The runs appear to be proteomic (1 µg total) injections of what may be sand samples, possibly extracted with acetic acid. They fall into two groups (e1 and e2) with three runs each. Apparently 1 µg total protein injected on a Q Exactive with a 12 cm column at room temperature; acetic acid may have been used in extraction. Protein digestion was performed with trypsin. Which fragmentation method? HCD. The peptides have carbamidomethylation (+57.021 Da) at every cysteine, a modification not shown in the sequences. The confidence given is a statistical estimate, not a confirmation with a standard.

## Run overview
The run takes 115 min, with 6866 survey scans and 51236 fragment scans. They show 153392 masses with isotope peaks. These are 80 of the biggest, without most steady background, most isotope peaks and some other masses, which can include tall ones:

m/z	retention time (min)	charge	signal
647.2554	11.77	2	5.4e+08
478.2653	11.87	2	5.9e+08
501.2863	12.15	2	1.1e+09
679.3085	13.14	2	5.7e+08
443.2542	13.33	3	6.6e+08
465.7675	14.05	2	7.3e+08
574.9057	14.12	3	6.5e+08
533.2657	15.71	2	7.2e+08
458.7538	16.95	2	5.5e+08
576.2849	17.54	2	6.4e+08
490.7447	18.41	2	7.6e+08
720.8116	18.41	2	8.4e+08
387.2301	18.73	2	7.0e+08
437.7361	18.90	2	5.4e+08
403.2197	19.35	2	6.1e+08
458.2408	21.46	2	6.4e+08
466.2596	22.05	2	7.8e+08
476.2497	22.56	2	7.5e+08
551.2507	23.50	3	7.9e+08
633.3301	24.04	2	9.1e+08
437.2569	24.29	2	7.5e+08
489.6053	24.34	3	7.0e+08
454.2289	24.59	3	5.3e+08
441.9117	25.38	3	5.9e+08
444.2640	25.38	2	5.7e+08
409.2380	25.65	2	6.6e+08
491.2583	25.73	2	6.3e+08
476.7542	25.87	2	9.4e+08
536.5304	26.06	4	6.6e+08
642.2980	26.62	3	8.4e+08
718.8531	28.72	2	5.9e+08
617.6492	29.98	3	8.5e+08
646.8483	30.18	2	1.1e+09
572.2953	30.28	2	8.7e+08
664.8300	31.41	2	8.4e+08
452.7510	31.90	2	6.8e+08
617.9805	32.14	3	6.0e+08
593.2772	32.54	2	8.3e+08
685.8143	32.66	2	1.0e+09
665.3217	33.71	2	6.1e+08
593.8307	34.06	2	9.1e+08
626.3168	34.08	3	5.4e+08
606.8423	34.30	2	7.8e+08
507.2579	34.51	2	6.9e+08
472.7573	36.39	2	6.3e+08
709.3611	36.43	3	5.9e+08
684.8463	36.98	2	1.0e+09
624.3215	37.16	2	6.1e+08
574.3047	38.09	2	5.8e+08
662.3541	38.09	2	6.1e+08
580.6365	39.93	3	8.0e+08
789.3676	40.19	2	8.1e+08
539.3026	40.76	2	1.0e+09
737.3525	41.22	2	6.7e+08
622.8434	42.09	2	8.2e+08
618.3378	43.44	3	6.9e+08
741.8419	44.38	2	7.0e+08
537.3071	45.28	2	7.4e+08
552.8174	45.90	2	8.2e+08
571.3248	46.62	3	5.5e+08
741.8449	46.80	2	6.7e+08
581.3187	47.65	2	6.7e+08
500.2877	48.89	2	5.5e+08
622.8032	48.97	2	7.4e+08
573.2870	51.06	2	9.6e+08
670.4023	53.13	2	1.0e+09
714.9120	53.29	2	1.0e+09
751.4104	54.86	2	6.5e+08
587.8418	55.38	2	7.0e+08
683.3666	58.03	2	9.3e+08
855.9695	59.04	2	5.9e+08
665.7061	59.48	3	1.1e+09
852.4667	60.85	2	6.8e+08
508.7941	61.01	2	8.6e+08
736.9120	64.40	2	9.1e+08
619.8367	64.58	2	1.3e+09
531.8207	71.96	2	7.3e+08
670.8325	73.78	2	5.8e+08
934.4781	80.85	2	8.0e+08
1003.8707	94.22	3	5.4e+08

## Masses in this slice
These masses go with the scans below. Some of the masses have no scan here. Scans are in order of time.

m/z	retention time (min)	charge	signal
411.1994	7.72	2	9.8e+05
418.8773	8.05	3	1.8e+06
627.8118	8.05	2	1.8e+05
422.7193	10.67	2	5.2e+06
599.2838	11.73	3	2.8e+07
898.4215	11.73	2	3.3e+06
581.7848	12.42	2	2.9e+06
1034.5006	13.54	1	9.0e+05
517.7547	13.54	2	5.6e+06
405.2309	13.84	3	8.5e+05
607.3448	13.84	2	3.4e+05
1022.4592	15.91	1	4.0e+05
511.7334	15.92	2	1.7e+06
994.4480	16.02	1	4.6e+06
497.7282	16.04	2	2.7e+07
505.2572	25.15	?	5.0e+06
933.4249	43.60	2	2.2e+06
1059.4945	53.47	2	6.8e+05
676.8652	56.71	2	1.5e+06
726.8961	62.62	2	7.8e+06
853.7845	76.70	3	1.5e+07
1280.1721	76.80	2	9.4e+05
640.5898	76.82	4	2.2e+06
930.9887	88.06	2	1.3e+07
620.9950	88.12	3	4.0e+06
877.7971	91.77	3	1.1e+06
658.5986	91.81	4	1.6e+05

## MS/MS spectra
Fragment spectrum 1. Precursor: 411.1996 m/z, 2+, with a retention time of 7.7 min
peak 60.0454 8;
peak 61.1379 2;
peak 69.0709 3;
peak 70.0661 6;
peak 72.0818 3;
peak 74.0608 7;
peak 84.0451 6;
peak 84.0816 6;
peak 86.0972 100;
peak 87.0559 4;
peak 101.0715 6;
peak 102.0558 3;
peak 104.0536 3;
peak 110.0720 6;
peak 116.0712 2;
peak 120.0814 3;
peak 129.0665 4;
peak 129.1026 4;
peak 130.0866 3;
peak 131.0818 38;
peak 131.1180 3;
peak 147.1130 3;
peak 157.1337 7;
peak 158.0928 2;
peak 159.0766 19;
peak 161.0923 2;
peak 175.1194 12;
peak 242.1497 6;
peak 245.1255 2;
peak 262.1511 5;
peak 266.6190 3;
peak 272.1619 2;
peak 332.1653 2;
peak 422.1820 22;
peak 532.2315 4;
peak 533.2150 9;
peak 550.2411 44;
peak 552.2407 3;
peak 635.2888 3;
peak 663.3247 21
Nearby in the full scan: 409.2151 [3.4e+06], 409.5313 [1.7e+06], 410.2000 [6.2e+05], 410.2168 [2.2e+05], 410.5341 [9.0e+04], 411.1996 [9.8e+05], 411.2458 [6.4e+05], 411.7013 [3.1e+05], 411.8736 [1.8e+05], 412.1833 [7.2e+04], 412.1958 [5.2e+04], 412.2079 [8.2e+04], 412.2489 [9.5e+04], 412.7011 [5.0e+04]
Ions assigned: 175.12 is y1 | 262.15 is y2 | 422.18 is y3 | 550.24 is y4 | 663.32 is y5 | 332.17 is y5^2+ | 159.08 is b2 | 272.16 is b3 | 158.09 is y1-17 | 245.13 is y2-17 | 532.23 is y4-18 | 533.22 is y4-17 | 266.62 is y4-18^2+ | 60.05 is a1 | 131.08 is a2 | 242.15 is int IQ | 84.05 is imm. Q-17 | 86.10 is imm. L/I | 101.07 is imm. Q
Call: SAIQCSR
Match probability: 99%

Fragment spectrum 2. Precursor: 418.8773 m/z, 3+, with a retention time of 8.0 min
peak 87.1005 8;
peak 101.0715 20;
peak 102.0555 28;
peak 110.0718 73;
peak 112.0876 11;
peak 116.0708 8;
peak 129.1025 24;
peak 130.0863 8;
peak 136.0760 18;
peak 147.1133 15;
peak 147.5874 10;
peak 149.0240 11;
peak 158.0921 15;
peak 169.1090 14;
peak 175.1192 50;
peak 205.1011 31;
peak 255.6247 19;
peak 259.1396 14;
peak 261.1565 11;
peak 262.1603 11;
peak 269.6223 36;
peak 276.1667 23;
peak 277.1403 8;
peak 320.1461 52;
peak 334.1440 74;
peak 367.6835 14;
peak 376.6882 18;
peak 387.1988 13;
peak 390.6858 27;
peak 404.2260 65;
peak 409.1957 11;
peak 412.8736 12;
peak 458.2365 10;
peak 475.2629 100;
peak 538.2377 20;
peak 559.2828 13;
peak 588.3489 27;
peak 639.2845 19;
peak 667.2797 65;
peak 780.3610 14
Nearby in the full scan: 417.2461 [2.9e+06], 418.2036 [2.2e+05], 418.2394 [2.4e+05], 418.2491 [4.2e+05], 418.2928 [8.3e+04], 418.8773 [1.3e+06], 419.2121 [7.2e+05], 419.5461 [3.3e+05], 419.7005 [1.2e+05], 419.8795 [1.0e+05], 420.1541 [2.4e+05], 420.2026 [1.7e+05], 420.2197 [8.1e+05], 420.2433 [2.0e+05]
Ions assigned: 175.12 is y1 | 276.17 is y2 | 404.23 is y3 | 475.26 is y4 | 588.35 is y5 | 559.28 is y9^2+ | 147.59 is b2^2+ | 409.20 is b3 | 205.10 is b3^2+ | 538.24 is b4 | 269.62 is b4^2+ | 667.28 is b5 | 334.14 is b5^2+ | 780.36 is b6 | 390.69 is b6^2+ | 158.09 is y1-17 | 259.14 is y2-17 | 387.20 is y3-17 | 458.24 is y4-17 | 277.14 is b2-17 | 639.28 is a5 | 412.87 is prec-18^3+ | 101.07 is imm. Q | 102.06 is imm. E | 110.07 is imm. H | 112.09 is imm. R-17
Call: HRDEELAQTR
Match probability: 99%

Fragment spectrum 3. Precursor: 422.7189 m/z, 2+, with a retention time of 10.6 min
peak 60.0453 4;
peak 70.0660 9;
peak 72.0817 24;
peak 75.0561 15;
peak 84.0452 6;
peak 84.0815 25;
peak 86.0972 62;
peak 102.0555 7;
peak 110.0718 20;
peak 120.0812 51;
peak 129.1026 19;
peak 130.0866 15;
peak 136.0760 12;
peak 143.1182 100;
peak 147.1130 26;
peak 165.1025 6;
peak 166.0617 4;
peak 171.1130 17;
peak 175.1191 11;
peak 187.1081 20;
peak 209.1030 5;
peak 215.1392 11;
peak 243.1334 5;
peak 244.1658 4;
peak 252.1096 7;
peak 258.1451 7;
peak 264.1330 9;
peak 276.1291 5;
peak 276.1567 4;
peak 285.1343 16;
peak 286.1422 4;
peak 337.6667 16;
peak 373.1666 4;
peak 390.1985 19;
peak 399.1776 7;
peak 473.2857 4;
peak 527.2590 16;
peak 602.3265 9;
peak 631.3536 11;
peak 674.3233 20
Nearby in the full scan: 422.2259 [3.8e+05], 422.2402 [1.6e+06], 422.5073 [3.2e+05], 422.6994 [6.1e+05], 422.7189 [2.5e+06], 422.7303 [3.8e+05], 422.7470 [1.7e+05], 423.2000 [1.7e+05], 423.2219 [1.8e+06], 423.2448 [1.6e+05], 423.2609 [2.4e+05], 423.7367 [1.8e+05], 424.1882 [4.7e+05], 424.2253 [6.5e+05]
Ions assigned: 147.11 is y1 | 276.16 is y2 | 390.20 is y3 | 527.26 is y4 | 264.13 is y4^2+ | 674.32 is y5 | 337.67 is y5^2+ | 171.11 is b2 | 129.10 is y1-18 | 130.09 is y1-17 | 258.15 is y2-18 | 143.12 is a2 | 252.11 is int HN | 285.13 is int FH | 399.18 is int FHN | 84.05 is imm. E-18 | 84.08 is imm. K-17 | 86.10 is imm. L/I | 102.06 is imm. E | 110.07 is imm. H | 120.08 is imm. F
Call: GIFHNEK
Match probability: 99%

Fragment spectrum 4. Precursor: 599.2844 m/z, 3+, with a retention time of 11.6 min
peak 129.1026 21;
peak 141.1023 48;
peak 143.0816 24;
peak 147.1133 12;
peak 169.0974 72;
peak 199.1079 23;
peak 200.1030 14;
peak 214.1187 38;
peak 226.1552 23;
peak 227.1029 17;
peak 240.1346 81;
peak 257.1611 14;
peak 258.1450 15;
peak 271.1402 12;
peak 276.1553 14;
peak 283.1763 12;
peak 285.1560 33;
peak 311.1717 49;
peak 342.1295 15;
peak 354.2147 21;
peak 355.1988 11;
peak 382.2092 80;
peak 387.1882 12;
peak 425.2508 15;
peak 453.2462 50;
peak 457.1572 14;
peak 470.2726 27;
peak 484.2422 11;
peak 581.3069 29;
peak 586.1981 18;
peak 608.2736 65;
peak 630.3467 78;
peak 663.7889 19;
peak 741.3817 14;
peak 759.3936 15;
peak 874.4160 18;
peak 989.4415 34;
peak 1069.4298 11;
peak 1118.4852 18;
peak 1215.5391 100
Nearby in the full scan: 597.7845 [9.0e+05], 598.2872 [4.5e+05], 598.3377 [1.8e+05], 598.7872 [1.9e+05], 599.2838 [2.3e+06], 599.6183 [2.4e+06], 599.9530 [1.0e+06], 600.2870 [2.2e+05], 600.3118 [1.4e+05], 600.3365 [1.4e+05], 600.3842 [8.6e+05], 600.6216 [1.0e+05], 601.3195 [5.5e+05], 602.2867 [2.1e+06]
Ions assigned: 147.11 is y1 | 276.16 is y2 | 630.35 is y5 | 759.39 is y6 | 874.42 is y7 | 989.44 is y8 | 1118.49 is y9 | 1215.54 is y10 | 608.27 is y10^2+ | 169.10 is b2 | 240.13 is b3 | 311.17 is b4 | 382.21 is b5 | 453.25 is b6 | 581.31 is b7 | 129.10 is y1-18 | 258.15 is y2-18 | 387.19 is y3-18 | 741.38 is y6-18 | 663.79 is y11-17^2+ | 141.10 is a2 | 283.18 is a4 | 354.21 is a5 | 425.25 is a6 | 143.08 is int AA | 199.11 is int PE-28 | 200.10 is int AQ | 214.12 is int AAA | 226.16 is int PK | 227.10 is int PE | 271.14 is int AAQ | 285.16 is int AAAA | 342.13 is int PED | 355.20 is int EPK | 457.16 is int PEDD | 484.24 is int EPKE | 586.20 is int PEDDE
Call: PAAAAAQPEDDEPKEEK
Match probability: 99%

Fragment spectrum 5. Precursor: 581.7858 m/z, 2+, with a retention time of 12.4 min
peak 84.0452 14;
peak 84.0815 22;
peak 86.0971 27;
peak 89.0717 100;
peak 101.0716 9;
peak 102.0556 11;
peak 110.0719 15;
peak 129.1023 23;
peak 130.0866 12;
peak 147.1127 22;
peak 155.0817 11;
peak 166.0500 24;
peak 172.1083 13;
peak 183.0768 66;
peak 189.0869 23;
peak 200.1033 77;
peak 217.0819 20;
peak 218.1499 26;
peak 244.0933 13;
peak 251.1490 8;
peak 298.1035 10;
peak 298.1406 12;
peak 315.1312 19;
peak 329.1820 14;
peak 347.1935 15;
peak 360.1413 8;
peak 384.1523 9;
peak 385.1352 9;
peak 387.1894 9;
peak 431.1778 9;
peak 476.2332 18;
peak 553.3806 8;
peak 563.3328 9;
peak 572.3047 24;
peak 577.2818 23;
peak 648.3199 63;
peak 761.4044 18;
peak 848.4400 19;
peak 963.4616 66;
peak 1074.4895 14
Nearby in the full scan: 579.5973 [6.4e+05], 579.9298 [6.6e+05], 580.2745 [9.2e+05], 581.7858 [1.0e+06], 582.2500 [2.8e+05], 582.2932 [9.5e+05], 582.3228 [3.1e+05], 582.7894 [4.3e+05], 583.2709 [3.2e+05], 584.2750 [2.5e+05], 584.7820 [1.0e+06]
Ions assigned: 147.11 is y1 | 218.15 is y2 | 347.19 is y3 | 476.23 is y4 | 577.28 is y5 | 648.32 is y6 | 761.40 is y7 | 848.44 is y8 | 963.46 is y9 | 200.10 is b2 | 315.13 is b3 | 129.10 is y1-18 | 130.09 is y1-17 | 329.18 is y3-18 | 1074.49 is y10-17 | 183.08 is b2-17 | 298.10 is b3-17 | 384.15 is b4-18 | 385.14 is b4-17 | 172.11 is a2 | 244.09 is int QD | 360.14 is int TEE | 387.19 is int DSIA | 431.18 is int ATEE | 84.05 is imm. E-18 | 84.08 is imm. K-17 | 86.10 is imm. L/I | 101.07 is imm. Q | 102.06 is imm. E
Call: AQDSIATEEAK
Match probability: 99%

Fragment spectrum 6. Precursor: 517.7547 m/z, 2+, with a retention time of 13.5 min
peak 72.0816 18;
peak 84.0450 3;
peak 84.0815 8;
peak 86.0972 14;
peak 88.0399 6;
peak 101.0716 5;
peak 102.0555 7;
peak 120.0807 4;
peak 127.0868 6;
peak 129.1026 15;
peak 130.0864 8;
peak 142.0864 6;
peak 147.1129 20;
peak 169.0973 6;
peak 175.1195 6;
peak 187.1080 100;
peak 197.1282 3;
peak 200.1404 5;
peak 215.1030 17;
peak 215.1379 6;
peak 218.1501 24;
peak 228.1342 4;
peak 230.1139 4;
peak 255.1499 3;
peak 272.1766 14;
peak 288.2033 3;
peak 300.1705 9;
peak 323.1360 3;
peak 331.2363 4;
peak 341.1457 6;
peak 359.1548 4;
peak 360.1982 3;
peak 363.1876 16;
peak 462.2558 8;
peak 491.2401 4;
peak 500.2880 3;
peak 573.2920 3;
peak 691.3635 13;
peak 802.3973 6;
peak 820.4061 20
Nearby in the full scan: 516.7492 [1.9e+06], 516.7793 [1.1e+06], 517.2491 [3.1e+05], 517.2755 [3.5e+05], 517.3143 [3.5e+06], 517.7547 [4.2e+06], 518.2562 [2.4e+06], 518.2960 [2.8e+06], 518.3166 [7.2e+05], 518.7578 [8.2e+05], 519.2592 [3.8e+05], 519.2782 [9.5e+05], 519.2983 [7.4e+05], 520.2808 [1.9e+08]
Ions assigned: 147.11 is y1 | 363.19 is y3 | 462.26 is y4 | 691.36 is y6 | 820.41 is y7 | 215.10 is b2 | 129.10 is y1-18 | 130.09 is y1-17 | 573.29 is y5-17 | 802.40 is y7-18 | 88.04 is a1 | 187.11 is a2 | 200.14 is int QV-28 | 228.13 is int QV | 230.11 is int TQ | 341.15 is int ETQ-18 | 359.15 is int ETQ | 72.08 is imm. V | 84.05 is imm. E-18 | 84.08 is imm. K-17 | 101.07 is imm. Q | 102.06 is imm. E
Call: DVETQVSEK
Match probability: 99%

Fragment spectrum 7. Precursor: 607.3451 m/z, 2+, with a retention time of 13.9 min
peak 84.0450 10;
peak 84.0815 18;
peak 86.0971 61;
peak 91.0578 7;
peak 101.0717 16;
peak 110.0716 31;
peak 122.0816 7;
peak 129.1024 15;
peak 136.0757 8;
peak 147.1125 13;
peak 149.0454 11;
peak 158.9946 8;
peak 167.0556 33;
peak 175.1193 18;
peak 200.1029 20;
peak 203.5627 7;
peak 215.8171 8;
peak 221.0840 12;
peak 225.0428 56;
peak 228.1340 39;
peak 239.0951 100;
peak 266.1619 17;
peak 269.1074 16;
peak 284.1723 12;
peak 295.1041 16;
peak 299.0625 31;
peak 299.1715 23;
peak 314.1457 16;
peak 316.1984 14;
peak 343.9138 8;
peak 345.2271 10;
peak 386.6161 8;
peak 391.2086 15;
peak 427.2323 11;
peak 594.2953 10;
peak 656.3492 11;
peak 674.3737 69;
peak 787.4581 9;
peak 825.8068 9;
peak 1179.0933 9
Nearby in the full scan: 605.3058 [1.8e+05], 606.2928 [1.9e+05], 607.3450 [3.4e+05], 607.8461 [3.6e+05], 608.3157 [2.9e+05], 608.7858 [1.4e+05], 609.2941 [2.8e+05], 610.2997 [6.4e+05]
Ions assigned: 147.11 is y1 | 284.17 is y2 | 674.37 is y6 | 787.46 is y7 | 228.13 is b2 | 299.17 is b3 | 427.23 is b4 | 129.10 is y1-18 | 266.16 is y2-18 | 314.15 is int NAQ | 391.21 is int PGHV | 84.05 is imm. Q-17 | 84.08 is imm. K-17 | 86.10 is imm. L/I | 101.07 is imm. Q | 110.07 is imm. H
Call: INAQIPGHVHK
Match probability: 99%

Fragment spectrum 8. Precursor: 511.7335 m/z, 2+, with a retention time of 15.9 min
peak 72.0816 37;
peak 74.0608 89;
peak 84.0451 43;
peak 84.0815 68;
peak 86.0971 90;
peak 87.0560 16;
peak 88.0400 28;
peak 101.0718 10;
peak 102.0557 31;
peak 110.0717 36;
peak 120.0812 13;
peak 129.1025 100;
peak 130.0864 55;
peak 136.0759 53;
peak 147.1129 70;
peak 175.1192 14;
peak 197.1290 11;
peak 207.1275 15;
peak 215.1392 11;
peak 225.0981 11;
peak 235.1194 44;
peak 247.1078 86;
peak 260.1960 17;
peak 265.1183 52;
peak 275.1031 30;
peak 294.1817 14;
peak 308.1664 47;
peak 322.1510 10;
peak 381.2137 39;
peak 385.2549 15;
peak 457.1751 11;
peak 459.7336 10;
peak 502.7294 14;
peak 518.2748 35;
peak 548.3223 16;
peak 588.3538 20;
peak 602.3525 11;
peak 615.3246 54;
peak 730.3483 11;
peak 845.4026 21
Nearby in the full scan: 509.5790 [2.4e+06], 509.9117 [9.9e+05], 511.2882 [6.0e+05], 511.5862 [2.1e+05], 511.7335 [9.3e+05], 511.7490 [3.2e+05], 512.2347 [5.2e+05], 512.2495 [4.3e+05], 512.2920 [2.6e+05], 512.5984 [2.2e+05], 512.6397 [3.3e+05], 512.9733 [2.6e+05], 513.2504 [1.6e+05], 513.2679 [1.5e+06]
Ions assigned: 147.11 is y1 | 294.18 is y2 | 381.21 is y3 | 518.27 is y4 | 615.32 is y5 | 308.17 is y5^2+ | 730.35 is y6 | 129.10 is y1-18 | 130.09 is y1-17 | 275.10 is b2-18 | 102.06 is a1 | 265.12 is a2 | 502.73 is prec-18^2+ | 225.10 is int HS | 235.12 is int PH | 322.15 is int PHS | 84.05 is imm. E-18 | 84.08 is imm. K-17 | 88.04 is imm. D | 110.07 is imm. H | 120.08 is imm. F | 136.08 is imm. Y
Call: EYDPHSFK
Match probability: 98%

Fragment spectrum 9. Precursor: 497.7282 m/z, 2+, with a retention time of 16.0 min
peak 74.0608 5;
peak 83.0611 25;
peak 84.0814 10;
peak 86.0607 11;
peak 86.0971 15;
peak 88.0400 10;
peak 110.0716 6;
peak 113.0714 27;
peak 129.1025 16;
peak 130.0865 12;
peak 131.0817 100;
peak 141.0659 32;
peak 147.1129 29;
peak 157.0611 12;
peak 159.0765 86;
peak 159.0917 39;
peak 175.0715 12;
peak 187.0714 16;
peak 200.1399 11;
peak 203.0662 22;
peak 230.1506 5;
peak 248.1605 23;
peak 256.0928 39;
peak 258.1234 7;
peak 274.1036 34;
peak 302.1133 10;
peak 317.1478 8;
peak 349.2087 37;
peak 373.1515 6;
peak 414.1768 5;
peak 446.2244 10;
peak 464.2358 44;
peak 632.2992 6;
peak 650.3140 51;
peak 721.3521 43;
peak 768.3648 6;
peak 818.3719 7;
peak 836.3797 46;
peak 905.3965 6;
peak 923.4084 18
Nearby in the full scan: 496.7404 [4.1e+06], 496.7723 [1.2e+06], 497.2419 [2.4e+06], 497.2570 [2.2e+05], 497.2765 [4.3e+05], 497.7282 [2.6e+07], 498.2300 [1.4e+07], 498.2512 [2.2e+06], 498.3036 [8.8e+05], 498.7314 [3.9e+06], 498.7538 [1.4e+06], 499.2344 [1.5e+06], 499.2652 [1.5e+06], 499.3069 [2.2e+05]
Ions assigned: 147.11 is y1 | 248.16 is y2 | 349.21 is y3 | 464.24 is y4 | 650.31 is y5 | 721.35 is y6 | 836.38 is y7 | 923.41 is y8 | 159.08 is b2 | 274.10 is b3 | 129.10 is y1-18 | 130.09 is y1-17 | 230.15 is y2-18 | 446.22 is y4-18 | 632.30 is y5-18 | 317.15 is y5-17^2+ | 818.37 is y7-18 | 905.40 is y8-18 | 141.07 is b2-18 | 256.09 is b3-18 | 131.08 is a2 | 175.07 is int SD-28 | 187.07 is int DA | 203.07 is int SD | 258.12 is int AW | 302.11 is int WD | 373.15 is int DAW | 74.06 is imm. T | 84.08 is imm. K-17 | 88.04 is imm. D | 159.09 is imm. W
Call: ASDAWDTTK
Match probability: 95%

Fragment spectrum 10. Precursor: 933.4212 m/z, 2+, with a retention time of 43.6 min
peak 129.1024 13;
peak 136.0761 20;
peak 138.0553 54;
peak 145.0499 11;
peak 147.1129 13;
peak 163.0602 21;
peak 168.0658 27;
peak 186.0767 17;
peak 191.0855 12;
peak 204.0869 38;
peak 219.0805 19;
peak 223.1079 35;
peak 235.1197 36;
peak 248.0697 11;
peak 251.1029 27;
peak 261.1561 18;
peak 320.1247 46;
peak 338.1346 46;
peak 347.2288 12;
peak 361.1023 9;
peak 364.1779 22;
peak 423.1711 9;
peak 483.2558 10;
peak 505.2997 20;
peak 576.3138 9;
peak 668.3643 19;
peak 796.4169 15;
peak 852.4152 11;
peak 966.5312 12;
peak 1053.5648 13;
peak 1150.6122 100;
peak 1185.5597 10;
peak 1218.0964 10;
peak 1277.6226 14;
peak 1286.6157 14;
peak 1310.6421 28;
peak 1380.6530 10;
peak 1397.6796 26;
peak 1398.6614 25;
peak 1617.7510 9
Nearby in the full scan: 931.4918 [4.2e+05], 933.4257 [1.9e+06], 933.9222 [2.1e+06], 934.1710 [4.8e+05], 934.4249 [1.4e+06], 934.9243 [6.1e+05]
Ions assigned: 147.11 is y1 | 347.23 is y3 | 505.30 is y5 | 668.36 is y6 | 796.42 is y7 | 966.53 is y9 | 1053.56 is y10 | 1150.61 is y11 | 1310.64 is y12 | 1397.68 is y13 | 251.10 is b2 | 338.13 is b3 | 129.10 is y1-18 | 1380.65 is y13-17 | 320.12 is b3-18 | 223.11 is a2 | 191.09 is int SM-28 | 219.08 is int SM | 248.07 is int SC | 483.26 is int PSGLQ | 136.08 is imm. Y
Call: SYSMSCPSGLQYSASLK
Match probability: 90%

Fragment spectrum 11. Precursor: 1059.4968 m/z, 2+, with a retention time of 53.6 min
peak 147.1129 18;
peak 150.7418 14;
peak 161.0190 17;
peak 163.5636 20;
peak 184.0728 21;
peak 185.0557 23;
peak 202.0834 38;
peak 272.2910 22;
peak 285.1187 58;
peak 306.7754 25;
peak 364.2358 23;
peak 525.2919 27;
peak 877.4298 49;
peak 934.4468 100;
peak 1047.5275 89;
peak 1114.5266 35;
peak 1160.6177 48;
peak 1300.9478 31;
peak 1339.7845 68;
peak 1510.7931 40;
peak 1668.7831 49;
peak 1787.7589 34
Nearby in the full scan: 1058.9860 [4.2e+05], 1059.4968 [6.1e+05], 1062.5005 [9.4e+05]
Ions assigned: 147.11 is y1 | 877.43 is y8 | 934.45 is y9 | 1047.53 is y10 | 1160.62 is y11 | 202.08 is b2 | 184.07 is b2-18 | 185.06 is b2-17 | 285.12 is b3-18
Call: NSTFDSSSMLLGGQTSDELK at M+1
Match probability: 90%

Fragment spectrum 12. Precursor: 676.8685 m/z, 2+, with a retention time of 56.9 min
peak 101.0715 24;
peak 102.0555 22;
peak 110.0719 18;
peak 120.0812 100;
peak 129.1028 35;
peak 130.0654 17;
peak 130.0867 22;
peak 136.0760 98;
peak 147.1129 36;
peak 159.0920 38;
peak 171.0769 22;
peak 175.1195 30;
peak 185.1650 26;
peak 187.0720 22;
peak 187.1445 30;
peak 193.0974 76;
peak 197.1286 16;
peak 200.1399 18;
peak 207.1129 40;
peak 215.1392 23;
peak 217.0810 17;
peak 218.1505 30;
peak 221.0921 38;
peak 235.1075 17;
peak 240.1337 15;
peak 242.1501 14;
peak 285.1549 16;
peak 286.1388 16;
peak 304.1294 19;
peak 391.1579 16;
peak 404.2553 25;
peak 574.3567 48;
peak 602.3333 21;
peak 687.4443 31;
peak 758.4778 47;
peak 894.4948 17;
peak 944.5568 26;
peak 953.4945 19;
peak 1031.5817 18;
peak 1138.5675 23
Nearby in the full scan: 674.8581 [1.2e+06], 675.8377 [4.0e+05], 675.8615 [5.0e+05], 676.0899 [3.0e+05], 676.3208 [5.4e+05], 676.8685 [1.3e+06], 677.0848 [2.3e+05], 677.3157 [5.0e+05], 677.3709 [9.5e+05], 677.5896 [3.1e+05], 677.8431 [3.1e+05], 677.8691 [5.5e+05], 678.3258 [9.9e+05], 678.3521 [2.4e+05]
Ions assigned: 147.11 is y1 | 218.15 is y2 | 404.26 is y4 | 574.36 is y6 | 687.44 is y7 | 758.48 is y8 | 944.56 is y9 | 1031.58 is y10 | 221.09 is b2 | 129.10 is y1-18 | 130.09 is y1-17 | 200.14 is y2-18 | 304.13 is b3-18 | 391.16 is b4-18 | 193.10 is a2 | 242.15 is int AIG | 136.08 is imm. Y | 159.09 is imm. W
Call: GYTSWAIGLSVAK
Match probability: 99%

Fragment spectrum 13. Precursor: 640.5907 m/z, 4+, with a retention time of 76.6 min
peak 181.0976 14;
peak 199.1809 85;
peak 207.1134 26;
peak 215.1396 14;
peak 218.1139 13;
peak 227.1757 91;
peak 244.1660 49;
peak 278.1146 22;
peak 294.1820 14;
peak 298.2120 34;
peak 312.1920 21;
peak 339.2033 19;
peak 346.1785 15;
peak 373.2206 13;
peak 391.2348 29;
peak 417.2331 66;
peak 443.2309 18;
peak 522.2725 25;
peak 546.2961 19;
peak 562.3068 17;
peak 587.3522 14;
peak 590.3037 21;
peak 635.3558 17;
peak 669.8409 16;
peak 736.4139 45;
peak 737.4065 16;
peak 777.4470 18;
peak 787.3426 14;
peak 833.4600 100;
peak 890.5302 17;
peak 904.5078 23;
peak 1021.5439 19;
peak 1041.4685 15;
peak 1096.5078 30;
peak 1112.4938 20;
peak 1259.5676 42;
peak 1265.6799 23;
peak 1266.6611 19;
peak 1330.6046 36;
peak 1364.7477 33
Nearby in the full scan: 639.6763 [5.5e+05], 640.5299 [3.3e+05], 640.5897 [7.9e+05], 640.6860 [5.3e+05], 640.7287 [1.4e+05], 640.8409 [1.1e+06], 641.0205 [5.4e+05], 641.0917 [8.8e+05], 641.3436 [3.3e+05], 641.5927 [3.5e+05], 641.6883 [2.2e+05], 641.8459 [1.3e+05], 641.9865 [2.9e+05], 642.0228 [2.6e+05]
Ions assigned: 244.17 is y2 | 391.23 is y3 | 522.27 is y4 | 635.36 is y5 | 736.41 is y6 | 833.46 is y7 | 417.23 is y7^2+ | 904.51 is y8 | 1021.54 is y19^2+ | 227.18 is b2 | 298.21 is b3 | 669.84 is b13^2+ | 199.18 is a2 | 215.14 is int TL | 294.18 is int PTL-18 | 312.19 is int PTL | 339.20 is int AVAP | 346.18 is int TLM | 443.23 is int PTLM | 590.30 is int PTLMF
Call: ILAYGDAATHPLDFAVAPTLMFPK
Match probability: 90%

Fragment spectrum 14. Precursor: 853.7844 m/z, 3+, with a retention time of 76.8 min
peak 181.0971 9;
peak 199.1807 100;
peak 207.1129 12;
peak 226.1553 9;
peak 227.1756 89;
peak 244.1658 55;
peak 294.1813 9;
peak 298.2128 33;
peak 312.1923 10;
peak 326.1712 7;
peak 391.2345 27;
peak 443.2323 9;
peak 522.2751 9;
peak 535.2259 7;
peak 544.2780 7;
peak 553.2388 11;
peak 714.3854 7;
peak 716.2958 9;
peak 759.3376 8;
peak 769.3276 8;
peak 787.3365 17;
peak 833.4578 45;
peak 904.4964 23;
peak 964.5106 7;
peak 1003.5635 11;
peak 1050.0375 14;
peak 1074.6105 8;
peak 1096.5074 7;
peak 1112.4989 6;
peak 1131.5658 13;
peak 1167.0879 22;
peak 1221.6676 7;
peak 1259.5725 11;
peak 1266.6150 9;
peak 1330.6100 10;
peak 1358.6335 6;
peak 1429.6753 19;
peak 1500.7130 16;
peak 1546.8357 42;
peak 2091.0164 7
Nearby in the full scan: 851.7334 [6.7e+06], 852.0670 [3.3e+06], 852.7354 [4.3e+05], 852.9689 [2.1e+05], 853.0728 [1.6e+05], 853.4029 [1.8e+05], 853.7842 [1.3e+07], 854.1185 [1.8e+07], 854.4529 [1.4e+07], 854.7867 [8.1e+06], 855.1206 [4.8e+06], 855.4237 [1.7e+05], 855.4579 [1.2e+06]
The same neutral mass as scan 13, in a different charge state and at about the same time. The peaks in common include scan 13's b2, b3, y2, y3, y4, y7 and y8.
Ions assigned: 244.17 is y2 | 391.23 is y3 | 522.28 is y4 | 833.46 is y7 | 904.50 is y8 | 1003.56 is y9 | 1074.61 is y10 | 1221.67 is y11 | 1546.84 is y14 | 1050.04 is y20^2+ | 1131.57 is y21^2+ | 1167.09 is y22^2+ | 227.18 is b2 | 298.21 is b3 | 226.16 is y2-18 | 199.18 is a2 | 294.18 is int PTL-18 | 312.19 is int PTL | 326.17 is int PLD | 443.23 is int PTLM | 544.28 is int PLDFA
Call: ILAYGDAATHPLDFAVAPTLMFPK
Match probability: 99%

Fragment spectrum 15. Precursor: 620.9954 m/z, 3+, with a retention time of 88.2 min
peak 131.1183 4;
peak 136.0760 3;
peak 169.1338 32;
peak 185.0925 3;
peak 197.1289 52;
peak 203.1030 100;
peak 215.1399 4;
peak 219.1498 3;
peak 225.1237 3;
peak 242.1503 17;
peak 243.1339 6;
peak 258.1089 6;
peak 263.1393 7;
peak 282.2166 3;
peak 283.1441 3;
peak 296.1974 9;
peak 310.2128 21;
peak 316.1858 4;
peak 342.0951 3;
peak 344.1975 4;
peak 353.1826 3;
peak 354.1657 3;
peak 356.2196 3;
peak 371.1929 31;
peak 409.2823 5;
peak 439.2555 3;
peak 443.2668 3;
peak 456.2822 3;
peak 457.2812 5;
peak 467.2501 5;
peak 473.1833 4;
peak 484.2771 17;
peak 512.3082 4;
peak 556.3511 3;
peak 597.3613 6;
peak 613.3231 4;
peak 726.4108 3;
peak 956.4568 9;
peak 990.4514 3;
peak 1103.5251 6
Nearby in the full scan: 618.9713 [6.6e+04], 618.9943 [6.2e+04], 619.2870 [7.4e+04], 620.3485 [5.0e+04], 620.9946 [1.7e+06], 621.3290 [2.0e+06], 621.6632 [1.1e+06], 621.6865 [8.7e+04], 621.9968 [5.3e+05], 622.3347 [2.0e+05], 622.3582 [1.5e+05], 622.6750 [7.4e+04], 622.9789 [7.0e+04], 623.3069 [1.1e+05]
Ions assigned: 203.10 is y2 | 316.19 is y3 | 512.31 is y5 | 242.15 is b2 | 371.19 is b3 | 484.28 is b4 | 597.36 is b5 | 726.41 is b6 | 956.46 is b8 | 1103.53 is b9 | 185.09 is y2-18 | 225.12 is b2-17 | 353.18 is b3-18 | 354.17 is b3-17 | 467.25 is b4-17 | 456.28 is a4 | 169.13 is int VP-28 | 197.13 is int VP | 215.14 is int EI-28 | 243.13 is int EI | 258.11 is int QE | 296.20 is int VPV | 310.21 is int PVI | 344.20 is int FVP | 356.22 is int EIL | 409.28 is int VPVI | 443.27 is int FVPV
Call: IQEILEDDFFVPVIPS
Match probability: 99%

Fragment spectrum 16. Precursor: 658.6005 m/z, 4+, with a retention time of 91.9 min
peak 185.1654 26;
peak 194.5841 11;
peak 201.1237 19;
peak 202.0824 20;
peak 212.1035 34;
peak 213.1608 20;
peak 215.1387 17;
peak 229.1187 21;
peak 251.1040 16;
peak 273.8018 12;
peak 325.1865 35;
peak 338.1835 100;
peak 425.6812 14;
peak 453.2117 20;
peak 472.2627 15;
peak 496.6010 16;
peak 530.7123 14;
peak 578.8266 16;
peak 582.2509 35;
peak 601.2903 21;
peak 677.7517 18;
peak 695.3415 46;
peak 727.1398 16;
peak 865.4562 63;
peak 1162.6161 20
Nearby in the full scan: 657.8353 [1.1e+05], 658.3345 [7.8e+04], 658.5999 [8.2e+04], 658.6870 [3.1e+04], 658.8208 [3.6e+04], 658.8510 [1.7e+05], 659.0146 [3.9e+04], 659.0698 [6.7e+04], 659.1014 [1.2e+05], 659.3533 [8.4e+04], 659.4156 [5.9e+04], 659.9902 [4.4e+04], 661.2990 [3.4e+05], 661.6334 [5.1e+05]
Ions assigned: 338.18 is y2 | 453.21 is y3 | 582.25 is y4 | 695.34 is y5 | 1162.62 is y10 | 213.16 is b2 | 185.17 is a2 | 201.12 is int LS | 202.08 is int SN | 212.10 is int PN | 229.12 is int LD | 325.19 is int LPN
Call: VLPNLFELDLSNNPSLGLLEDYR
Match probability: 90%

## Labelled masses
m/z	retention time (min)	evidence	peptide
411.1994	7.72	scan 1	SAIQCSR
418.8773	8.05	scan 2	HRDEELAQTR
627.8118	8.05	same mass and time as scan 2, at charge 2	HRDEELAQTR
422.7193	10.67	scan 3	GIFHNEK
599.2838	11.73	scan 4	PAAAAAQPEDDEPKEEK
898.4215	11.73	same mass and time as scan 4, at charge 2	PAAAAAQPEDDEPKEEK
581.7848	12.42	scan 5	AQDSIATEEAK
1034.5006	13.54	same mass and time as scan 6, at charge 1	DVETQVSEK
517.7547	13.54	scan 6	DVETQVSEK
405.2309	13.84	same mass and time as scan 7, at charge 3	INAQIPGHVHK
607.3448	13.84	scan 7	INAQIPGHVHK
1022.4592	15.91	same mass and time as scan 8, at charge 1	EYDPHSFK
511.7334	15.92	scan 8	EYDPHSFK
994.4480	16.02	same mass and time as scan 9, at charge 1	ASDAWDTTK
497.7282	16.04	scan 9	ASDAWDTTK
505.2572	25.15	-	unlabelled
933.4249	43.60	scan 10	SYSMSCPSGLQYSASLK
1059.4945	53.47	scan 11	NSTFDSSSMLLGGQTSDELK at M+1
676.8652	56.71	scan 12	GYTSWAIGLSVAK
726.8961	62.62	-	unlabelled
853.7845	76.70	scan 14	ILAYGDAATHPLDFAVAPTLMFPK
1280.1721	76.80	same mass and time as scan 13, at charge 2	ILAYGDAATHPLDFAVAPTLMFPK
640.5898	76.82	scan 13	ILAYGDAATHPLDFAVAPTLMFPK
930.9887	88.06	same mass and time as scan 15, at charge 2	IQEILEDDFFVPVIPS
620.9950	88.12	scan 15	IQEILEDDFFVPVIPS
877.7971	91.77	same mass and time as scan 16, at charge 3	VLPNLFELDLSNNPSLGLLEDYR
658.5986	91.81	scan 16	VLPNLFELDLSNNPSLGLLEDYR